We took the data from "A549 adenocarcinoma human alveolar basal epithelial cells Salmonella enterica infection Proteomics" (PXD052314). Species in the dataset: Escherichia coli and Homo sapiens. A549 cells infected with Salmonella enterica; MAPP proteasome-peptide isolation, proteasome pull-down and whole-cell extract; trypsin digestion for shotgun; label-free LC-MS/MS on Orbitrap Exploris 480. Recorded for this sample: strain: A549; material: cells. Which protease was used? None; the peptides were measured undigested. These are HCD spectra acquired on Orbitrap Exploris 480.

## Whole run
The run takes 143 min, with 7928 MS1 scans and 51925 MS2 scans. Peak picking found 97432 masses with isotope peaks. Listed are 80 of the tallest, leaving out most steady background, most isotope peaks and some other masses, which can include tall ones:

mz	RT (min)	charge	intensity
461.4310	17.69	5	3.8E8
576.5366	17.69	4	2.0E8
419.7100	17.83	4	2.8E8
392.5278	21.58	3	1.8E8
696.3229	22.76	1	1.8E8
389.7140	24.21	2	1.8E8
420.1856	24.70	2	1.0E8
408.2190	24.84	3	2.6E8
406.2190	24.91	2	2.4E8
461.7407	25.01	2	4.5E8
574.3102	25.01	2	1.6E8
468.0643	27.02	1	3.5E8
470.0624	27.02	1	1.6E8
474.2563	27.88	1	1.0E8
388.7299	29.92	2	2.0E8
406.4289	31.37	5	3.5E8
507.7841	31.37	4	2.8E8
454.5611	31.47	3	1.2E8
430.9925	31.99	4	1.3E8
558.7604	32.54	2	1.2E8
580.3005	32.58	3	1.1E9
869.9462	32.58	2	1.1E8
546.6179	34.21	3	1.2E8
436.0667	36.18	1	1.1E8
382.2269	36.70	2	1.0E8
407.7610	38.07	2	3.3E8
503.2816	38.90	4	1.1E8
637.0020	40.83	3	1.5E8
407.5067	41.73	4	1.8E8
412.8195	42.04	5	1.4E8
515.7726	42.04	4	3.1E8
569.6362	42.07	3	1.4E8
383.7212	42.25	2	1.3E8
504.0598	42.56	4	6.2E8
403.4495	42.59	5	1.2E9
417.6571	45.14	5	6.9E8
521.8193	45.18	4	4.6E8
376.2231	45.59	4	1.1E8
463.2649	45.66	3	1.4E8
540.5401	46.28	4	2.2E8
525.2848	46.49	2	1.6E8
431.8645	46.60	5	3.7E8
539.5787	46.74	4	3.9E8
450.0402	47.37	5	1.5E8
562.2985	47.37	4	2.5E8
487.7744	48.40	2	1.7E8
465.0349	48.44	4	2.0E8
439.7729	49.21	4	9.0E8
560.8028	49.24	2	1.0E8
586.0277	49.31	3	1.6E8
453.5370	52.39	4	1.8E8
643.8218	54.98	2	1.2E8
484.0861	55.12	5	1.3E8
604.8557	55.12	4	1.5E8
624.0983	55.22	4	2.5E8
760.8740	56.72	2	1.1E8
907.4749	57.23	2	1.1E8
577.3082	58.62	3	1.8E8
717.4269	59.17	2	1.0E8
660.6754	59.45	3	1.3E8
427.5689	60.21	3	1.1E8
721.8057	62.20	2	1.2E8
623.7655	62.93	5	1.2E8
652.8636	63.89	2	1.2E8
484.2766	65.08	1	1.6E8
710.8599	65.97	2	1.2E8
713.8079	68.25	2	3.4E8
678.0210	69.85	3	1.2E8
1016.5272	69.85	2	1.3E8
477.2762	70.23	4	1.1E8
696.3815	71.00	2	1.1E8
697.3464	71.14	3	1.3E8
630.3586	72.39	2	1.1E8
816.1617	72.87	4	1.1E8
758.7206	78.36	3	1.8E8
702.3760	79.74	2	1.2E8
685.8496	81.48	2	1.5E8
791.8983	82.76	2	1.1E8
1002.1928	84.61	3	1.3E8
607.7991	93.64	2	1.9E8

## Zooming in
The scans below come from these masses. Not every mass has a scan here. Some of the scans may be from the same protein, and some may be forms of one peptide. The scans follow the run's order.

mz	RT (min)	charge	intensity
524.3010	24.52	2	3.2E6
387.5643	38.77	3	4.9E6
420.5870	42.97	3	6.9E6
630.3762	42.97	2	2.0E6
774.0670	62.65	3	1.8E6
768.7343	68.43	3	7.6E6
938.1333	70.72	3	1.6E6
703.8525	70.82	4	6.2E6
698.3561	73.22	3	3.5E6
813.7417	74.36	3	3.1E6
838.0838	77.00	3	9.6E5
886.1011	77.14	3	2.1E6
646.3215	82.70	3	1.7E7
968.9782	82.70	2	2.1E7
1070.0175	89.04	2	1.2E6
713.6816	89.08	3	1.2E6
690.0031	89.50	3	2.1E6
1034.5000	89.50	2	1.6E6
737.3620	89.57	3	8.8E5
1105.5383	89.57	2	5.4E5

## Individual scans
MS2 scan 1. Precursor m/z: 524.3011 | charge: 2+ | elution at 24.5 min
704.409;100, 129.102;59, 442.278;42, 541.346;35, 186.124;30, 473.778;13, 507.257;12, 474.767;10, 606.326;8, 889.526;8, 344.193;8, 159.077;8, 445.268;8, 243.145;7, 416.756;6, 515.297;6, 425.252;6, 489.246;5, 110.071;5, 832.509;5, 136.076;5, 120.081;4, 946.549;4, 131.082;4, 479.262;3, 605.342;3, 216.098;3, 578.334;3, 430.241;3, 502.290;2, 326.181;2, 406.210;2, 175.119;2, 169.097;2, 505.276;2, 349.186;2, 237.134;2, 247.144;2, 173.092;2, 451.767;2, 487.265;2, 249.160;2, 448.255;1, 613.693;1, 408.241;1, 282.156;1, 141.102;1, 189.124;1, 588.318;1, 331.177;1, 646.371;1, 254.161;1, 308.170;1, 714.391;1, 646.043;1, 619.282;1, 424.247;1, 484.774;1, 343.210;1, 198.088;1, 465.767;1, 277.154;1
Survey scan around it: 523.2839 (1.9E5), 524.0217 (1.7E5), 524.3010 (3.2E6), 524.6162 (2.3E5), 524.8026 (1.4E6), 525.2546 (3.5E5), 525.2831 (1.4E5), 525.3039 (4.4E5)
Fragment matches:
* 131.082 = a2
* 136.076 = immonium Y
* 159.077 = b2
* 186.124 = int GK
* 189.124 = y2
* 198.088 = b3-H2O
* 216.098 = b3
* 243.145 = int GGK
* 254.161 = int PR
* 326.181 = b4-H2O
* 344.193 = b4
* 349.186 = int GKY
* 406.210 = int GGKY
* 408.241 = y7-NH3(2+)
* 416.756 = y7(2+)
* 425.252 = y4-NH3
* 430.241 = b8(2+)
* 442.278 = y4
* 445.268 = y8(2+)
* 448.255 = int GKYV
* 465.767 = b9(2+)
* 473.778 = y9(2+)
* 479.262 = a5
* 489.246 = b5-H2O
* 507.257 = b5
* 515.297 = p-H2O(2+)
* 541.346 = y5
* 578.334 = a6
* 588.318 = b6-H2O
* 606.326 = b6
* 704.409 = y6
* 832.509 = y7
* 889.526 = y8
* 946.549 = y9
Putative peptide: TGGKYVPRAV 0.99
Protein: Tubulin beta-4B chain (TUBB4B, P68371)

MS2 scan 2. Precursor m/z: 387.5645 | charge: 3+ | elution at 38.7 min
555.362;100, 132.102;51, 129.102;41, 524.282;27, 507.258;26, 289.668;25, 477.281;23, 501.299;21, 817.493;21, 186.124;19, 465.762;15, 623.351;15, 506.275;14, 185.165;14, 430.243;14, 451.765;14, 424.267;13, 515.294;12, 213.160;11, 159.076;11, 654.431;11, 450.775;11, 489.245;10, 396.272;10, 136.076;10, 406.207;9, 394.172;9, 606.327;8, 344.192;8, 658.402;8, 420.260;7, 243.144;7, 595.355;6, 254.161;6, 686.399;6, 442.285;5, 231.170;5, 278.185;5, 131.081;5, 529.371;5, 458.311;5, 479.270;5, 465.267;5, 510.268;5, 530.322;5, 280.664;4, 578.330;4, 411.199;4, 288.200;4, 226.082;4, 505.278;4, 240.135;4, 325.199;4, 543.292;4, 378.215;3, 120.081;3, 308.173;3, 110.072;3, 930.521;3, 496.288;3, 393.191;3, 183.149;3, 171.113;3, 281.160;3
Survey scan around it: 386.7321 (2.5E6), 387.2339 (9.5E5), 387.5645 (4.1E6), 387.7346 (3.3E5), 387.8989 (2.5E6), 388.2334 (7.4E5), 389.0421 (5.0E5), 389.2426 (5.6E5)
Against scan 1, this peptide measures about 113.08 Da heavier. The peaks in common include that scan's b2, b4, b5, b6, b8(2+) and b9(2+). Shifted by that mass, divided by the ion's charge: scan 1's y4 to 555.362 (y5 here), y5 to 654.431 (y6 here), y6 to 817.493 (y7 here), y9(2+) to 530.322 (y10(2+) here).
Fragment matches:
* 131.081 = a2
* 132.102 = y1
* 136.076 = immonium Y
* 159.076 = b2
* 171.113 = int AV
* 186.124 = int GK
* 213.160 = y2-H2O
* 231.170 = y2
* 243.144 = int GGK
* 254.161 = int PR
* 278.185 = y5(2+)
* 325.199 = int PRA
* 344.192 = b4
* 406.207 = int GGKY
* 424.267 = int VPRA
* 430.243 = b8(2+)
* 458.311 = y4
* 465.762 = b9(2+)
* 489.245 = b5-H2O
* 507.258 = b5
* 515.294 = b10(2+)
* 530.322 = y10(2+)
* 555.362 = y5
* 578.330 = a6
* 606.327 = b6
* 654.431 = y6
* 817.493 = y7
* 930.521 = b9
Putative peptide: TGGKYVPRAVL 0.99
Protein: Tubulin beta-4B chain (TUBB4B, P68371)

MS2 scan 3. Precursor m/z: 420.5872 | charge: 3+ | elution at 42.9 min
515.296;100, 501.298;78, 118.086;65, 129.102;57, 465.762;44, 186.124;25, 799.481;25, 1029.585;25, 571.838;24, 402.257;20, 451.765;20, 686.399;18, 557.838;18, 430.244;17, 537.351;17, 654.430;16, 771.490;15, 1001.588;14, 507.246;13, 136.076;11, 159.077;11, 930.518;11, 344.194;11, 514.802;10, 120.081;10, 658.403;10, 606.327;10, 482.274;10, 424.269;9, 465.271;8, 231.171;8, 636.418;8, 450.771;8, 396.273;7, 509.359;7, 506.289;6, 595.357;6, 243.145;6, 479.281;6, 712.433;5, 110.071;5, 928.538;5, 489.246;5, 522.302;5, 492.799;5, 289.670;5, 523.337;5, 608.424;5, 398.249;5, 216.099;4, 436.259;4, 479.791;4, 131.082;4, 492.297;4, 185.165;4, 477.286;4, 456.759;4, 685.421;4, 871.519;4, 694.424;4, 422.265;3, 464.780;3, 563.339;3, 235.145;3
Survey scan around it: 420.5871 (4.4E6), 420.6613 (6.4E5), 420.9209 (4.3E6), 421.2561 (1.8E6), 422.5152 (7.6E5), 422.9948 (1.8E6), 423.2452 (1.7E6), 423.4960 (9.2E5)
Against scan 2, the neutral mass is about 99.07 Da heavier. Shared peaks include that scan's b2, b4, b6, b8(2+), b9, b9(2+) and b10(2+). Shifted by that mass: that scan's y1 to 231.171 (y2 here), y5 to 654.430 (y6 here).
Fragment matches:
* 118.086 = y1
* 131.082 = a2
* 136.076 = immonium Y
* 159.077 = b2
* 186.124 = int GK
* 216.099 = b3
* 231.171 = y2
* 243.145 = int GGK
* 344.194 = b4
* 424.269 = int VPRA
* 430.244 = b8(2+)
* 456.759 = b9-H2O(2+)
* 465.762 = b9(2+)
* 489.246 = b5-H2O
* 506.289 = b10-H2O(2+)
* 515.296 = b10(2+)
* 537.351 = int PRAVL
* 571.838 = b11(2+)
* 606.327 = b6
* 654.430 = y6
* 930.518 = b9
* 1001.588 = a10
* 1029.585 = b10
Putative peptide: TGGKYVPRAVLV 0.99
Protein: Tubulin beta-4B chain (TUBB4B, P68371)

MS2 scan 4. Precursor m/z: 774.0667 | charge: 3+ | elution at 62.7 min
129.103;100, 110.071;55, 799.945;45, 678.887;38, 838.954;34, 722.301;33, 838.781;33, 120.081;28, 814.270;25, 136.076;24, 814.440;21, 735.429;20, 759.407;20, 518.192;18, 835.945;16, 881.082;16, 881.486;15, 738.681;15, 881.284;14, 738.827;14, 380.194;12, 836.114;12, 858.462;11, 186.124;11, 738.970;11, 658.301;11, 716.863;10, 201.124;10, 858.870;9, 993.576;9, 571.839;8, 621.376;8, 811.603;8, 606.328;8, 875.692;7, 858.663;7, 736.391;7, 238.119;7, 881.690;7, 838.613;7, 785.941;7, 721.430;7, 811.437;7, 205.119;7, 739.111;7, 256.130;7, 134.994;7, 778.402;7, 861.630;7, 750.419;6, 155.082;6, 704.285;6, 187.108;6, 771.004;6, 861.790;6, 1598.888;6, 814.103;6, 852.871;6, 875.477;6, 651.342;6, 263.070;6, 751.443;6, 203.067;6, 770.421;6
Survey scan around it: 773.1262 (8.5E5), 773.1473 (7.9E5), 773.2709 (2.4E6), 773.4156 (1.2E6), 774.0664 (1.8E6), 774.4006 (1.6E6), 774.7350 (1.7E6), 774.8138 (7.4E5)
Fragment matches:
* 136.076 = immonium Y
* 187.108 = y2-H2O
* 205.119 = y2
* 238.119 = int PGT-H2O
* 256.130 = int PGT
* 518.192 = int PGTM(+15.99)D
* 571.839 = b11(2+)
* 606.328 = b6
* 621.376 = b12(2+)
* 658.301 = y7-CH4SO
* 678.887 = b13(2+)
* 704.285 = y7-H2O
* 722.301 = y7
* 735.429 = b14(2+)
* 799.945 = b15(2+)
* 1598.888 = b15
Putative peptide: TGGKYVPRAVLVDLEPGTM(+15.99)DSV 0.85
Protein: Tubulin beta-4B chain (TUBB4B, P68371)

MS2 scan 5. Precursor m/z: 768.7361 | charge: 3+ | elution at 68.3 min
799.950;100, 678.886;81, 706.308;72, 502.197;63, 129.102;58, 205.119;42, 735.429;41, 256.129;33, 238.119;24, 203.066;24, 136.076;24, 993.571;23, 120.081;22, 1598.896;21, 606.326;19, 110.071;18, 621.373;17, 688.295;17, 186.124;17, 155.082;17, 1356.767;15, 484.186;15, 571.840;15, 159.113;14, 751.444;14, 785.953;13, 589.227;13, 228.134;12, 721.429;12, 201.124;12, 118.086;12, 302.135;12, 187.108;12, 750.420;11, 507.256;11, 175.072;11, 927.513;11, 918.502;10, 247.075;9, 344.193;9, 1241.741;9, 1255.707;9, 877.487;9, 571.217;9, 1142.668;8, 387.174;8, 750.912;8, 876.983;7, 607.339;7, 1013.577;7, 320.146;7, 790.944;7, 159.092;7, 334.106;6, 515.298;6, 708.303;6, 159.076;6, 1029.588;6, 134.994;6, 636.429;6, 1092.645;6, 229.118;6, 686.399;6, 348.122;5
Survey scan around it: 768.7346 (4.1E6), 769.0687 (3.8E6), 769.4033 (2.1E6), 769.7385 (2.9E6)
Relative to scan 4, the neutral mass is about 15.99 Da lighter. Recurring here: scan 4's b6, b11(2+), b12(2+), b13(2+), b14(2+), b15, b15(2+) and y2. Shifted by that mass: that scan's y7 to 706.308.
Fragment matches:
* 118.086 = y1
* 136.076 = immonium Y
* 155.082 = int PG
* 159.076 = b2
* 175.072 = int DS-CO
* 186.124 = int GK
* 187.108 = y2-H2O
* 201.124 = int DL-CO
* 203.066 = int DS
* 205.119 = y2
* 229.118 = int DL
* 238.119 = int PGT-H2O
* 247.075 = int MD
* 256.129 = int PGT
* 302.135 = y3-H2O
* 320.146 = y3
* 334.106 = int MDS
* 344.193 = b4
* 348.122 = int TMD
* 502.197 = int PGTMD
* 507.256 = b5
* 515.298 = b10(2+)
* 571.840 = b11(2+)
* 589.227 = int PGTMDS
* 606.326 = b6
* 621.373 = b12(2+)
* 678.886 = b13(2+)
* 688.295 = y7-H2O
* 706.308 = y7
* 735.429 = b14(2+)
* 790.944 = b15-H2O(2+)
* 799.950 = b15(2+)
* 876.983 = b17(2+)
* 877.487 = b17(2+) M+1
* 918.502 = b18-H2O(2+)
* 927.513 = b18(2+)
* 1029.588 = b10
* 1142.668 = b11
* 1241.741 = b12
* 1356.767 = b13
* 1598.896 = b15
Putative peptide: TGGKYVPRAVLVDLEPGTMDSV 0.99
Protein: Tubulin beta-4B chain (TUBB4B, P68371)

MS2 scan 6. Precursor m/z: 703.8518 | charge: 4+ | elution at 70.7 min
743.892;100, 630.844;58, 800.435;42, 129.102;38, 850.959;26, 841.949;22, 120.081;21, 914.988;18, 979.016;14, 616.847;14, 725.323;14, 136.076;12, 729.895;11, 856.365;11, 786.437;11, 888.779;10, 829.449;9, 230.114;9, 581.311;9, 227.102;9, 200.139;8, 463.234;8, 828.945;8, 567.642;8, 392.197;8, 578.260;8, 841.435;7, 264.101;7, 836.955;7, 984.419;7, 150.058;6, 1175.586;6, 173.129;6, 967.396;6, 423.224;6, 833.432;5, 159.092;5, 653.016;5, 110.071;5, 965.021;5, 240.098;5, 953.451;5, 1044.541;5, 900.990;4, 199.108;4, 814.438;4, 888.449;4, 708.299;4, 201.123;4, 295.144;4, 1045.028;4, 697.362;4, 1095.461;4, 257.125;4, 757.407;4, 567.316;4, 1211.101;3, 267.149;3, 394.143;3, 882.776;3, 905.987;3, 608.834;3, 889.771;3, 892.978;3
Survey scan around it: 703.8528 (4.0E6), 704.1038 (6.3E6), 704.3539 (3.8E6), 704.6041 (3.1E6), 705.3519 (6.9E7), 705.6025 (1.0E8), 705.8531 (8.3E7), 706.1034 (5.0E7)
Fragment matches:
* 120.081 = immonium F
* 136.076 = immonium Y
* 150.058 = y1
* 173.129 = int TV-CO
* 199.108 = int PE-CO
* 200.139 = int AK
* 201.123 = int TV
* 227.102 = int PE
* 230.114 = int TQ
* 257.125 = int QQ
* 264.101 = y2
* 392.197 = y3
* 394.143 = int MFD
* 463.234 = y4
* 567.642 = b15(3+)
* 578.260 = y5
* 581.311 = b10(2+)
* 630.844 = b11(2+)
* 653.016 = b17(3+)
* 708.299 = y6-NH3
* 725.323 = y6
* 743.892 = b13(2+)
* 800.435 = b14(2+)
* 841.949 = b15-H2O(2+)
* 850.959 = b15(2+)
* 856.365 = y7
* 888.449 = b23(3+)
* 888.779 = b23(3+) M+1
* 905.987 = b16-H2O(2+)
* 914.988 = b16(2+)
* 967.396 = y8-NH3
* 979.016 = b17(2+)
* 1044.541 = b18(2+)
* 1095.461 = y9-NH3
* 1175.586 = b20(2+)
* 1211.101 = b21(2+)
Putative peptide: RGSQQYRALTVPELTQQMFDAKNM 0.99
Protein: Tubulin beta-4B chain (TUBB4B, P68371) (or a close relative)

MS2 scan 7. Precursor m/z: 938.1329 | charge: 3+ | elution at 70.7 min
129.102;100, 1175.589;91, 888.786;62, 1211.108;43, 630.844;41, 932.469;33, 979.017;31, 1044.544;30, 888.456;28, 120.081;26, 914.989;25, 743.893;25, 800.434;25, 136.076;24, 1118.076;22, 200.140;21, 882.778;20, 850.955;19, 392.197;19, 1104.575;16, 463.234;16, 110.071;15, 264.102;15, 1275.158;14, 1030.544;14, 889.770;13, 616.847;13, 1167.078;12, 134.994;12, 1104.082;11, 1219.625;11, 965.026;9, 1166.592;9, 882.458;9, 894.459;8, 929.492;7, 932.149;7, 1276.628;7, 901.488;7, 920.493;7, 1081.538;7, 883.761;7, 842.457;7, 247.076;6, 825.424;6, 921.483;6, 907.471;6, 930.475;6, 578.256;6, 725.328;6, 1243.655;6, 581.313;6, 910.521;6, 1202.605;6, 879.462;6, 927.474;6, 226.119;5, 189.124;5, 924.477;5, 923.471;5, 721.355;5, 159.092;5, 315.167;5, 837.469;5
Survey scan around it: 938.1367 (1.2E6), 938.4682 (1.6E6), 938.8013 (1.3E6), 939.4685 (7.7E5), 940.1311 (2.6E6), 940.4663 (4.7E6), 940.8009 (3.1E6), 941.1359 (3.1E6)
The same neutral mass as scan 6, at another charge and at about the same time. Recurring here: that scan's b18(2+), b20(2+), b21(2+), y2, y3, y4, y5 and y6.
Fragment matches:
* 120.081 = immonium F
* 136.076 = immonium Y
* 200.140 = int AK
* 247.076 = y2-NH3
* 264.102 = y2
* 315.167 = int DAK
* 392.197 = y3
* 463.234 = y4
* 578.256 = y5
* 581.313 = b10(2+)
* 630.844 = b11(2+)
* 725.328 = y6
* 743.893 = b13(2+)
* 800.434 = b14(2+)
* 850.955 = b15(2+)
* 914.989 = b16(2+)
* 932.469 = p-NH3(3+)
* 979.017 = b17(2+)
* 1044.544 = b18(2+)
* 1118.076 = b19(2+)
* 1166.592 = b20-H2O(2+)
* 1167.078 = b20-NH3(2+)
* 1175.589 = b20(2+)
* 1211.108 = b21(2+)
* 1243.655 = b11-NH3
* 1275.158 = b22(2+)
Putative peptide: RGSQQYRALTVPELTQQMFDAKNM 0.99
Protein: Tubulin beta-4B chain (TUBB4B, P68371) (or a close relative)

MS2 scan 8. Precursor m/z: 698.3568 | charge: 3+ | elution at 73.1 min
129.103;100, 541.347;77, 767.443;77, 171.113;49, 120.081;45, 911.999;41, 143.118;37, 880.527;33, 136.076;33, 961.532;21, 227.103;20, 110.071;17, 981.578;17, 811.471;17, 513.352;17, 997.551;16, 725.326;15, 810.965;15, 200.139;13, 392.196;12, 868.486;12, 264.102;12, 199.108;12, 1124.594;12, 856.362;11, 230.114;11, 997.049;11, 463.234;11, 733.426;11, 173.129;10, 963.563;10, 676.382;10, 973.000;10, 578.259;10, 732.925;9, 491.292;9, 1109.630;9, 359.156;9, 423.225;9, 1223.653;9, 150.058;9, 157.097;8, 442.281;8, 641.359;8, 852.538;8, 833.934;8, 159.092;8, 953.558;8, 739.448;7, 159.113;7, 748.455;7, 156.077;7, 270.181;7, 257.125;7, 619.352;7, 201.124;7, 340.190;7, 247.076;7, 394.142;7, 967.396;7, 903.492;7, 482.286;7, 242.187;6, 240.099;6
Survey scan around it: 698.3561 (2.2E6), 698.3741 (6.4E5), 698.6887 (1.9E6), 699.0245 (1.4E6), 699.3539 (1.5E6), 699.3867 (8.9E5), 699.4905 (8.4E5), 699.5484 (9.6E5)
Relative to scan 7, the neutral mass is about 719.33 Da lighter. Shared peaks include that scan's y2, y3, y4, y5 and y6. Shifted by that mass, divided by the ion's charge: that scan's b15(2+) to 491.292 (b9(2+) here), b17(2+) to 619.352 (b11(2+) here).
Fragment matches:
* 120.081 = immonium F
* 150.058 = y1
* 247.076 = y2-NH3
* 264.102 = y2
* 340.190 = int PEL
* 392.196 = y3
* 394.142 = int MFD
* 442.281 = b4
* 463.234 = y4
* 482.286 = b9-H2O(2+)
* 491.292 = b9(2+)
* 513.352 = a5
* 541.347 = b5
* 578.259 = y5
* 619.352 = b11(2+)
* 725.326 = y6
* 739.448 = a7
* 767.443 = b7
* 856.362 = y7
* 880.527 = b8
* 963.563 = b9-H2O
* 967.396 = y8-NH3
* 981.578 = b9
* 1109.630 = b10
Putative peptide: RALTVPELTQQMFDAKNM 0.99
Protein: Tubulin beta-4B chain (TUBB4B, P68371) (or a close relative)

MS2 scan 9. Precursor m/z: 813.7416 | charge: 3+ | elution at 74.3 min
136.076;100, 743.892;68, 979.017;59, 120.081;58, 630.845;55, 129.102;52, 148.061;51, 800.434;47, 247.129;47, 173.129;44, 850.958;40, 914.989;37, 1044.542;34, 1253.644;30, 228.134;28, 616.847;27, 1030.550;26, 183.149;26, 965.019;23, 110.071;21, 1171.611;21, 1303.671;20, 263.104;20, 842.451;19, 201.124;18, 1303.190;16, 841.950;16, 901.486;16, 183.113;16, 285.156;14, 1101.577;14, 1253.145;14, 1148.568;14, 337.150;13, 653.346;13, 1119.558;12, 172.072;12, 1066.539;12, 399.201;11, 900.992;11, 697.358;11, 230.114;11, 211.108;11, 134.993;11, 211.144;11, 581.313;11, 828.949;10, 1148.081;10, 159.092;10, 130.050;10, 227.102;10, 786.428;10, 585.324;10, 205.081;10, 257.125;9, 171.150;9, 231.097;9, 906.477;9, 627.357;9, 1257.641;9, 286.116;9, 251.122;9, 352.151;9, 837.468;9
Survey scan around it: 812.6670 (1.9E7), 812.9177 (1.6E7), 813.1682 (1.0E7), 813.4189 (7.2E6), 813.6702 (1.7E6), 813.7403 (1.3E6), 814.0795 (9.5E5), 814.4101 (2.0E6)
Relative to scan 7, the neutral mass is about 373.17 Da lighter. The peaks in common include that scan's b10(2+), b11(2+), b13(2+), b14(2+), b15(2+), b16(2+), b17(2+) and b18(2+). Moved by the same mass: scan 7's y5 to 205.081 (y2 here), y6 to 352.151 (y3 here).
Fragment matches:
* 120.081 = immonium F
* 136.076 = immonium Y
* 173.129 = int TV-CO
* 183.113 = int TV-H2O
* 201.124 = int TV
* 205.081 = y2
* 227.102 = int PE
* 230.114 = int TQ
* 257.125 = int QQ
* 263.104 = int FD
* 352.151 = y3
* 581.313 = b10(2+)
* 630.845 = b11(2+)
* 743.892 = b13(2+)
* 800.434 = b14(2+)
* 841.950 = b15-H2O(2+)
* 842.451 = b15-NH3(2+)
* 850.958 = b15(2+)
* 906.477 = b16-NH3(2+)
* 914.989 = b16(2+)
* 979.017 = b17(2+)
* 1044.542 = b18(2+)
Putative peptide: RGSQQYRALTVPELTQQMFDA 0.90
Protein: Tubulin beta-4B chain (TUBB4B, P68371) (or a close relative)

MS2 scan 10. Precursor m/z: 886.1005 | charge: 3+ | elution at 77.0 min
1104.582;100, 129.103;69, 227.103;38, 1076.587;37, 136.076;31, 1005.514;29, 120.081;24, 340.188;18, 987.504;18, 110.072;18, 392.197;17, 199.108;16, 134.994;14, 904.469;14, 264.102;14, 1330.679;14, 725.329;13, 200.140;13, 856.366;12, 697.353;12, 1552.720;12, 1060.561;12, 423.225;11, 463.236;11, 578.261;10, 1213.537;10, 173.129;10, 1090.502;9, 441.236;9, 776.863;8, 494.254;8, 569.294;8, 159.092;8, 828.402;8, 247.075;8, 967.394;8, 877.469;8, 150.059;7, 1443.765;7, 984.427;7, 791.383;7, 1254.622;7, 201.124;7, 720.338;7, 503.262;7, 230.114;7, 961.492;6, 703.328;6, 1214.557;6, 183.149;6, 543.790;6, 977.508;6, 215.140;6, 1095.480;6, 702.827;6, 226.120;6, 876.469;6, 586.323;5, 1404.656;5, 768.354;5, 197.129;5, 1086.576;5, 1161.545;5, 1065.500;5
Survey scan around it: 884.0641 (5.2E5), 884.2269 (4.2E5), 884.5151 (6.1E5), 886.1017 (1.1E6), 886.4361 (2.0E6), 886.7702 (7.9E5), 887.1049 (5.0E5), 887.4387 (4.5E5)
Compared with scan 7, the neutral mass is about 156.10 Da lighter. Shared peaks include that scan's y2, y3, y4, y5 and y6. Moved by the same mass, divided by the ion's charge: that scan's b10(2+) to 503.262 (b9(2+) here).
Fragment matches:
* 120.081 = immonium F
* 136.076 = immonium Y
* 150.059 = y1
* 173.129 = int TV-CO
* 197.129 = int VP
* 199.108 = int PE-CO
* 200.140 = int AK
* 201.124 = int TV
* 215.140 = int LT
* 227.103 = int PE
* 230.114 = int TQ
* 247.075 = y2-NH3
* 264.102 = y2
* 340.188 = int PEL
* 392.197 = y3
* 441.236 = int PELT
* 463.236 = y4
* 494.254 = b9-H2O(2+)
* 503.262 = b9(2+)
* 543.790 = b10-H2O(2+)
* 569.294 = int PELTQ
* 578.261 = y5
* 697.353 = int PELTQQ
* 720.338 = b6
* 725.329 = y6
* 768.354 = y13-NH3(2+)
* 776.863 = y13(2+)
* 791.383 = b7
* 856.366 = y7
* 876.469 = a8
* 904.469 = b8
* 967.394 = y8-NH3
* 984.427 = y8
* 987.504 = b9-H2O
* 1005.514 = b9
* 1076.587 = a10
* 1086.576 = b10-H2O
* 1104.582 = b10
* 1213.537 = y10
* 1330.679 = b12
* 1443.765 = b13
* 1552.720 = y13
Putative peptide: GSQQYRALTVPELTQQMFDAKNM 0.99
Protein: Tubulin beta-4B chain (TUBB4B, P68371) (or a close relative)

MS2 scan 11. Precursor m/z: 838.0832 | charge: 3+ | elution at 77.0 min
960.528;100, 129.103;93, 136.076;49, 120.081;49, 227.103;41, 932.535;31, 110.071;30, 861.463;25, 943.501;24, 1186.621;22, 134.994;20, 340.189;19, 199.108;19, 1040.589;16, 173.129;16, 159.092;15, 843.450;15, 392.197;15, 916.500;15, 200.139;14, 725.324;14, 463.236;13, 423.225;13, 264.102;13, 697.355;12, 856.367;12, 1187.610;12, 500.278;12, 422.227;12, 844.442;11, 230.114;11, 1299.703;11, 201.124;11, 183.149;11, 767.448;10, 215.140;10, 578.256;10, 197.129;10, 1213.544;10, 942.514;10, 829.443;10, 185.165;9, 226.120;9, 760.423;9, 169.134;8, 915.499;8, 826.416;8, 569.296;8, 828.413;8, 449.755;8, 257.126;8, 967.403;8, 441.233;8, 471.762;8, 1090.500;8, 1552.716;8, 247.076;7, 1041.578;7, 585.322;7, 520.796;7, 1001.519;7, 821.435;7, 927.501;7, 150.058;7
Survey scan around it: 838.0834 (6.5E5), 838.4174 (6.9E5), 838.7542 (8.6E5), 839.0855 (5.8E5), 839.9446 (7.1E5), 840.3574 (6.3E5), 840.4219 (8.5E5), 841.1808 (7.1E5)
Compared with scan 10, this peptide measures about 144.05 Da lighter. Recurring here: that scan's y2, y3, y4, y5, y6, y7, y10 and y13. Shifted by that mass: scan 10's b8 to 760.423 (b6 here), b9 to 861.463 (b7 here), b10 to 960.528 (b8 here), b12 to 1186.621 (b10 here), b13 to 1299.703 (b11 here).
Fragment matches:
* 120.081 = immonium F
* 136.076 = immonium Y
* 150.058 = y1
* 169.134 = int VP-CO
* 173.129 = int TV-CO
* 197.129 = int VP
* 199.108 = int PE-CO
* 200.139 = int AK
* 201.124 = int TV
* 215.140 = int LT
* 227.103 = int PE
* 230.114 = int TQ
* 247.076 = y2-NH3
* 257.126 = b2
* 264.102 = y2
* 340.189 = int PEL
* 392.197 = y3
* 422.227 = b7-H2O(2+)
* 441.233 = int PELT
* 463.236 = y4
* 471.762 = b8-H2O(2+)
* 569.296 = int PELTQ
* 578.256 = y5
* 697.355 = int PELTQQ
* 725.324 = y6
* 760.423 = b6
* 843.450 = b7-H2O
* 844.442 = b7-NH3
* 856.367 = y7
* 861.463 = b7
* 932.535 = a8
* 942.514 = b8-H2O
* 943.501 = b8-NH3
* 960.528 = b8
* 967.403 = y8-NH3
* 1186.621 = b10
* 1213.544 = y10
* 1299.703 = b11
* 1552.716 = y13
Putative peptide: QQYRALTVPELTQQMFDAKNM 0.99
Protein: Tubulin beta-4B chain (TUBB4B, P68371) (or a close relative)

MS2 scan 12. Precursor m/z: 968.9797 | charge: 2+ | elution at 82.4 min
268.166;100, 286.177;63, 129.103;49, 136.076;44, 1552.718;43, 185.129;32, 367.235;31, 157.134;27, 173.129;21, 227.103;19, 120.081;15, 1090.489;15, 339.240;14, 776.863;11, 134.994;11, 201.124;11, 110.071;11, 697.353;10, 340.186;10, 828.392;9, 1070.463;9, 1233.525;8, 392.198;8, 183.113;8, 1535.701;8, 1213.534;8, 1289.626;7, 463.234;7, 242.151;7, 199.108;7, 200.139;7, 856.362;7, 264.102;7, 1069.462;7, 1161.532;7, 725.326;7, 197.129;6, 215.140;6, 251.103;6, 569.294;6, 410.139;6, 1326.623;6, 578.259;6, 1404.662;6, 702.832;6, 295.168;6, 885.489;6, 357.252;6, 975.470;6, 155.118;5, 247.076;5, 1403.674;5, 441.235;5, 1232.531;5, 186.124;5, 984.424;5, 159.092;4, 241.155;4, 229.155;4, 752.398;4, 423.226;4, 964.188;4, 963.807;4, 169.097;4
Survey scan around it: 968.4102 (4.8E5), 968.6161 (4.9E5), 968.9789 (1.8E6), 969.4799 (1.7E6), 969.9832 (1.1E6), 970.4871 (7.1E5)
Compared with scan 8, the neutral mass is about 156.10 Da lighter. Shared peaks include that scan's y2, y3, y4, y5, y6 and y7. Shifted by that mass: scan 8's b4 to 286.177 (b3 here).
Fragment matches:
* 120.081 = immonium F
* 157.134 = a2
* 173.129 = int TV-CO
* 183.113 = int TV-H2O
* 185.129 = b2
* 197.129 = int VP
* 199.108 = int PE-CO
* 200.139 = int AK
* 201.124 = int TV
* 215.140 = int LT
* 227.103 = int PE
* 247.076 = y2-NH3
* 264.102 = y2
* 268.166 = b3-H2O
* 286.177 = b3
* 340.186 = int PEL
* 367.235 = b4-H2O
* 392.198 = y3
* 441.235 = int PELT
* 463.234 = y4
* 569.294 = int PELTQ
* 578.259 = y5
* 697.353 = int PELTQQ
* 725.326 = y6
* 776.863 = y13(2+)
* 856.362 = y7
* 984.424 = y8
* 1213.534 = y10
* 1326.623 = y11
* 1535.701 = y13-NH3
* 1552.718 = y13
Putative peptide: ALTVPELTQQMFDAKNM 0.99
Protein: Tubulin beta-4B chain (TUBB4B, P68371) (or a close relative)

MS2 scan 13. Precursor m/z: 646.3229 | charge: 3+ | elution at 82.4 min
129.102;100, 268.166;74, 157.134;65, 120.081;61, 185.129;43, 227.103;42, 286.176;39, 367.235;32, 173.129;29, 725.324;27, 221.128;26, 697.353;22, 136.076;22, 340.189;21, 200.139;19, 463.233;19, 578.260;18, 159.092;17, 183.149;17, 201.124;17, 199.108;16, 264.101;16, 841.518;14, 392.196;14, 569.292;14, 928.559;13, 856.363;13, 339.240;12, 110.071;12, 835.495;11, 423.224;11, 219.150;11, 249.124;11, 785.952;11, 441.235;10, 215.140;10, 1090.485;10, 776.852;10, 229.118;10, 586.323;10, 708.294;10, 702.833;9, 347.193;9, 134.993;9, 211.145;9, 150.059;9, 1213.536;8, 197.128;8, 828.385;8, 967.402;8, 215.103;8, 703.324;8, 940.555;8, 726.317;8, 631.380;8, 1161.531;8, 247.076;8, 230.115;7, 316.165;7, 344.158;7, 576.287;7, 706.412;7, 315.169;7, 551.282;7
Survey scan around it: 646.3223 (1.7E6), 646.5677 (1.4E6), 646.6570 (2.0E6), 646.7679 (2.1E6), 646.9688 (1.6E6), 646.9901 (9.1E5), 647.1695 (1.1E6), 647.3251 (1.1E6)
Same neutral mass as scan 12, at another charge and at about the same time. Recurring here: scan 12's b3, y2, y3, y4, y5, y6, y7 and y10.
Fragment matches:
* 120.081 = immonium F
* 150.059 = y1
* 157.134 = a2
* 173.129 = int TV-CO
* 185.129 = b2
* 197.128 = int VP
* 199.108 = int PE-CO
* 200.139 = int AK
* 201.124 = int TV
* 215.140 = int LT
* 227.103 = int PE
* 230.115 = int TQ
* 247.076 = y2-NH3
* 264.101 = y2
* 268.166 = b3-H2O
* 286.176 = b3
* 340.189 = int PEL
* 367.235 = b4-H2O
* 392.196 = y3
* 441.235 = int PELT
* 463.233 = y4
* 569.292 = int PELTQ
* 578.260 = y5
* 697.353 = int PELTQQ
* 706.412 = b7-H2O
* 725.324 = y6
* 856.363 = y7
* 967.402 = y8-NH3
* 1213.536 = y10
Putative peptide: ALTVPELTQQMFDAKNM 0.99
Protein: Tubulin beta-4B chain (TUBB4B, P68371) (or a close relative)

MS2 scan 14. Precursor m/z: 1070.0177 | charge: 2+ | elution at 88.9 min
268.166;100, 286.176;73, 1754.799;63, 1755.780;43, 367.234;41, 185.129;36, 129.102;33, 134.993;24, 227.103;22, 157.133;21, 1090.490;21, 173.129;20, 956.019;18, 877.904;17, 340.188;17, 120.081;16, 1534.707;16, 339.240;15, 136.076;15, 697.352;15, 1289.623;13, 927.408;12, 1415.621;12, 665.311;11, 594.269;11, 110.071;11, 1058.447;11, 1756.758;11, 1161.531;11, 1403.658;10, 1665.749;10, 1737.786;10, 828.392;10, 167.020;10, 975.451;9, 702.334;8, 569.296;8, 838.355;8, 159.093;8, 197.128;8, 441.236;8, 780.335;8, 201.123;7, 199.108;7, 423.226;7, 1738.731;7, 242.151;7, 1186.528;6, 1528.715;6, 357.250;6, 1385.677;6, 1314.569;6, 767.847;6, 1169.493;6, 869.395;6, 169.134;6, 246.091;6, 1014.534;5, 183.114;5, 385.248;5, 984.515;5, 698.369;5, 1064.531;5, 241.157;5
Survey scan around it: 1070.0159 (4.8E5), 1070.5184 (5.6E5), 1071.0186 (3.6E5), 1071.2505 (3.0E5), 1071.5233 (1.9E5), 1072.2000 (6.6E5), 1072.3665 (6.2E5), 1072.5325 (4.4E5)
Compared with scan 13, the neutral mass is about 202.07 Da heavier. Recurring here: that scan's b2 and b3. Shifted by that mass: scan 13's y3 to 594.269 (y5 here), y4 to 665.311 (y6 here), y5 to 780.335 (y7 here), y6 to 927.408 (y8 here), y7 to 1058.447 (y9 here).
Fragment matches:
* 120.081 = immonium F
* 157.133 = a2
* 169.134 = int VP-CO
* 173.129 = int TV-CO
* 183.114 = int TV-H2O
* 185.129 = b2
* 197.128 = int VP
* 199.108 = int PE-CO
* 201.123 = int TV
* 227.103 = int PE
* 246.091 = int NM
* 268.166 = b3-H2O
* 286.176 = b3
* 340.188 = int PEL
* 357.250 = a4
* 367.234 = b4-H2O
* 385.248 = b4
* 441.236 = int PELT
* 569.296 = int PELTQ
* 594.269 = y5
* 665.311 = y6
* 697.352 = int PELTQQ
* 780.335 = y7
* 869.395 = y15-NH3(2+)
* 877.904 = y15(2+)
* 927.408 = y8
* 1058.447 = y9
* 1169.493 = y10-NH3
* 1186.528 = y10
* 1314.569 = y11
* 1415.621 = y12
* 1528.715 = y13
* 1737.786 = y15-NH3
* 1754.799 = y15
Putative peptide: ALTVPELTQQMFDAKNMMA 0.99
Protein: Tubulin beta-4B chain (TUBB4B, P68371) (or a close relative)

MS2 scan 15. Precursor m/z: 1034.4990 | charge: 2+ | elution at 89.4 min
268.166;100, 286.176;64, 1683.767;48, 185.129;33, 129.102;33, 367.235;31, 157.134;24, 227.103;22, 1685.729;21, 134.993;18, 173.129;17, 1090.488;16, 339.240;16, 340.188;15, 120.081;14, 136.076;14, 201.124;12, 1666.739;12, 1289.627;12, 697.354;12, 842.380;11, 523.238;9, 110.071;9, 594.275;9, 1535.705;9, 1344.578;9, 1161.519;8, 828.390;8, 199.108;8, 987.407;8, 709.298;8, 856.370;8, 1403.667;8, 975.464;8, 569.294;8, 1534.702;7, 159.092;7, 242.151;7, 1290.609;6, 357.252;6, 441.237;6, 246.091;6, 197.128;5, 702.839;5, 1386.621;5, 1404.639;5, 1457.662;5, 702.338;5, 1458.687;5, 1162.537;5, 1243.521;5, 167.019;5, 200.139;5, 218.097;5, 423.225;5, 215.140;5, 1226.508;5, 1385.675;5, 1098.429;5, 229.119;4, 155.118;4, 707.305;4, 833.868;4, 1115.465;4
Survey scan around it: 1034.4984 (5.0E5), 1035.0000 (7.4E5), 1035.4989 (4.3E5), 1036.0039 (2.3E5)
Compared with scan 14, this peptide measures about 71.04 Da lighter. Recurring here: that scan's b2 and b3. Shifted by that mass: scan 14's y5 to 523.238 (y4 here), y6 to 594.275 (y5 here), y7 to 709.298 (y6 here), y8 to 856.370 (y7 here), y9 to 987.407 (y8 here).
Fragment matches:
* 120.081 = immonium F
* 157.134 = a2
* 173.129 = int TV-CO
* 185.129 = b2
* 197.128 = int VP
* 199.108 = int PE-CO
* 200.139 = int AK
* 201.124 = int TV
* 215.140 = int LT
* 218.097 = int NM-CO
* 227.103 = int PE
* 246.091 = int NM
* 268.166 = b3-H2O
* 286.176 = b3
* 340.188 = int PEL
* 367.235 = b4-H2O
* 441.237 = int PELT
* 523.238 = y4
* 569.294 = int PELTQ
* 594.275 = y5
* 697.354 = int PELTQQ
* 709.298 = y6
* 833.868 = y14-NH3(2+)
* 842.380 = y14(2+)
* 856.370 = y7
* 987.407 = y8
* 1115.465 = y9
* 1226.508 = y10-NH3
* 1243.521 = y10
* 1344.578 = y11
* 1457.662 = y12
* 1666.739 = y14-NH3
* 1683.767 = y14
Putative peptide: ALTVPELTQQMFDAKNMM 0.99
Protein: Tubulin beta-4B chain (TUBB4B, P68371) (or a close relative)

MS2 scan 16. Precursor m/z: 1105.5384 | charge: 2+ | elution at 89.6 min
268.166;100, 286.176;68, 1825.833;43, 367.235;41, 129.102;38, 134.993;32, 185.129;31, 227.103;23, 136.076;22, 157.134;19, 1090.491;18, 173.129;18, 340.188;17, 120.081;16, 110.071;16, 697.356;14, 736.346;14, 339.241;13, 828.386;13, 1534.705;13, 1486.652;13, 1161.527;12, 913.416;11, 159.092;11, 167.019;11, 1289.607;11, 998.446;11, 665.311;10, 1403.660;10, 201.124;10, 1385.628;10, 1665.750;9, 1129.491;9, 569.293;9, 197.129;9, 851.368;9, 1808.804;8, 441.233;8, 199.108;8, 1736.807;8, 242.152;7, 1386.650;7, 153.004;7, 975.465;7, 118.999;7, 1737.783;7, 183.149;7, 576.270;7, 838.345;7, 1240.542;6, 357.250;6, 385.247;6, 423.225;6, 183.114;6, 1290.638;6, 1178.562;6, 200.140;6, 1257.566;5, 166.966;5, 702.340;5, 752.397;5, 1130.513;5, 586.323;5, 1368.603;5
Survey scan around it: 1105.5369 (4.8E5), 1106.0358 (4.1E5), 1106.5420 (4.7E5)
Against scan 14, the neutral mass is about 71.04 Da heavier. Shared peaks include scan 14's b2, b3 and b4. Shifted by that mass: scan 14's y5 to 665.311 (y6 here), y6 to 736.346 (y7 here), y7 to 851.368 (y8 here), y8 to 998.446 (y9 here), y9 to 1129.491 (y10 here).
Fragment matches:
* 120.081 = immonium F
* 157.134 = a2
* 173.129 = int TV-CO
* 183.114 = int TV-H2O
* 185.129 = b2
* 197.129 = int VP
* 199.108 = int PE-CO
* 200.140 = int AK
* 201.124 = int TV
* 227.103 = int PE
* 268.166 = b3-H2O
* 286.176 = b3
* 340.188 = int PEL
* 357.250 = a4
* 367.235 = b4-H2O
* 385.247 = b4
* 441.233 = int PELT
* 569.293 = int PELTQ
* 665.311 = y6
* 697.356 = int PELTQQ
* 736.346 = y7
* 851.368 = y8
* 913.416 = y16(2+)
* 998.446 = y9
* 1129.491 = y10
* 1257.566 = y11
* 1385.628 = y12
* 1486.652 = y13
* 1808.804 = y16-NH3
* 1825.833 = y16
Putative peptide: ALTVPELTQQMFDAKNMMAA 0.99
Protein: Tubulin beta-4B chain (TUBB4B, P68371) (or a close relative)

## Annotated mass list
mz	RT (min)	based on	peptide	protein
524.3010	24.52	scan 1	TGGKYVPRAV	TUBB4B
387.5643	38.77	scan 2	TGGKYVPRAVL	TUBB4B
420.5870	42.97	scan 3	TGGKYVPRAVLV	TUBB4B
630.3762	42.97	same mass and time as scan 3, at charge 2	TGGKYVPRAVLV	TUBB4B
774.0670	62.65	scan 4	TGGKYVPRAVLVDLEPGTM(+15.99)DSV	TUBB4B
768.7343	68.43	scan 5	TGGKYVPRAVLVDLEPGTMDSV	TUBB4B
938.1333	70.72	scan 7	RGSQQYRALTVPELTQQMFDAKNM	TUBB4B (or a close relative)
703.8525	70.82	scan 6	RGSQQYRALTVPELTQQMFDAKNM	TUBB4B (or a close relative)
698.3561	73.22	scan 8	RALTVPELTQQMFDAKNM	TUBB4B (or a close relative)
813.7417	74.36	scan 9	RGSQQYRALTVPELTQQMFDA	TUBB4B (or a close relative)
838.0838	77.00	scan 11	QQYRALTVPELTQQMFDAKNM	TUBB4B (or a close relative)
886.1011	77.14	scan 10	GSQQYRALTVPELTQQMFDAKNM	TUBB4B (or a close relative)
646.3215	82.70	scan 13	ALTVPELTQQMFDAKNM	TUBB4B (or a close relative)
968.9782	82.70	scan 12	ALTVPELTQQMFDAKNM	TUBB4B (or a close relative)
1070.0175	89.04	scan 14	ALTVPELTQQMFDAKNMMA	TUBB4B (or a close relative)
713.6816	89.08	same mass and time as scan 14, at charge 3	ALTVPELTQQMFDAKNMMA	TUBB4B (or a close relative)
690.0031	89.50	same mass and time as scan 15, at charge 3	ALTVPELTQQMFDAKNMM	TUBB4B (or a close relative)
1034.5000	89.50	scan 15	ALTVPELTQQMFDAKNMM	TUBB4B (or a close relative)
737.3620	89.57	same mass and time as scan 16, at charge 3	ALTVPELTQQMFDAKNMMAA	TUBB4B (or a close relative)
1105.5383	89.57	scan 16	ALTVPELTQQMFDAKNMMAA	TUBB4B (or a close relative)

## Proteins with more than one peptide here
- Scans 1, 2, 3, 4, 5, 6, 7, 8, 9, 10, 11, 12, 13, 14, 15 and 16: 13 peptides of Tubulin beta-4B chain (TUBB4B, P68371). These scans cover residues 55-76 and 276-302 of its 445 residues. 9 of the peptides could also come from a close relative.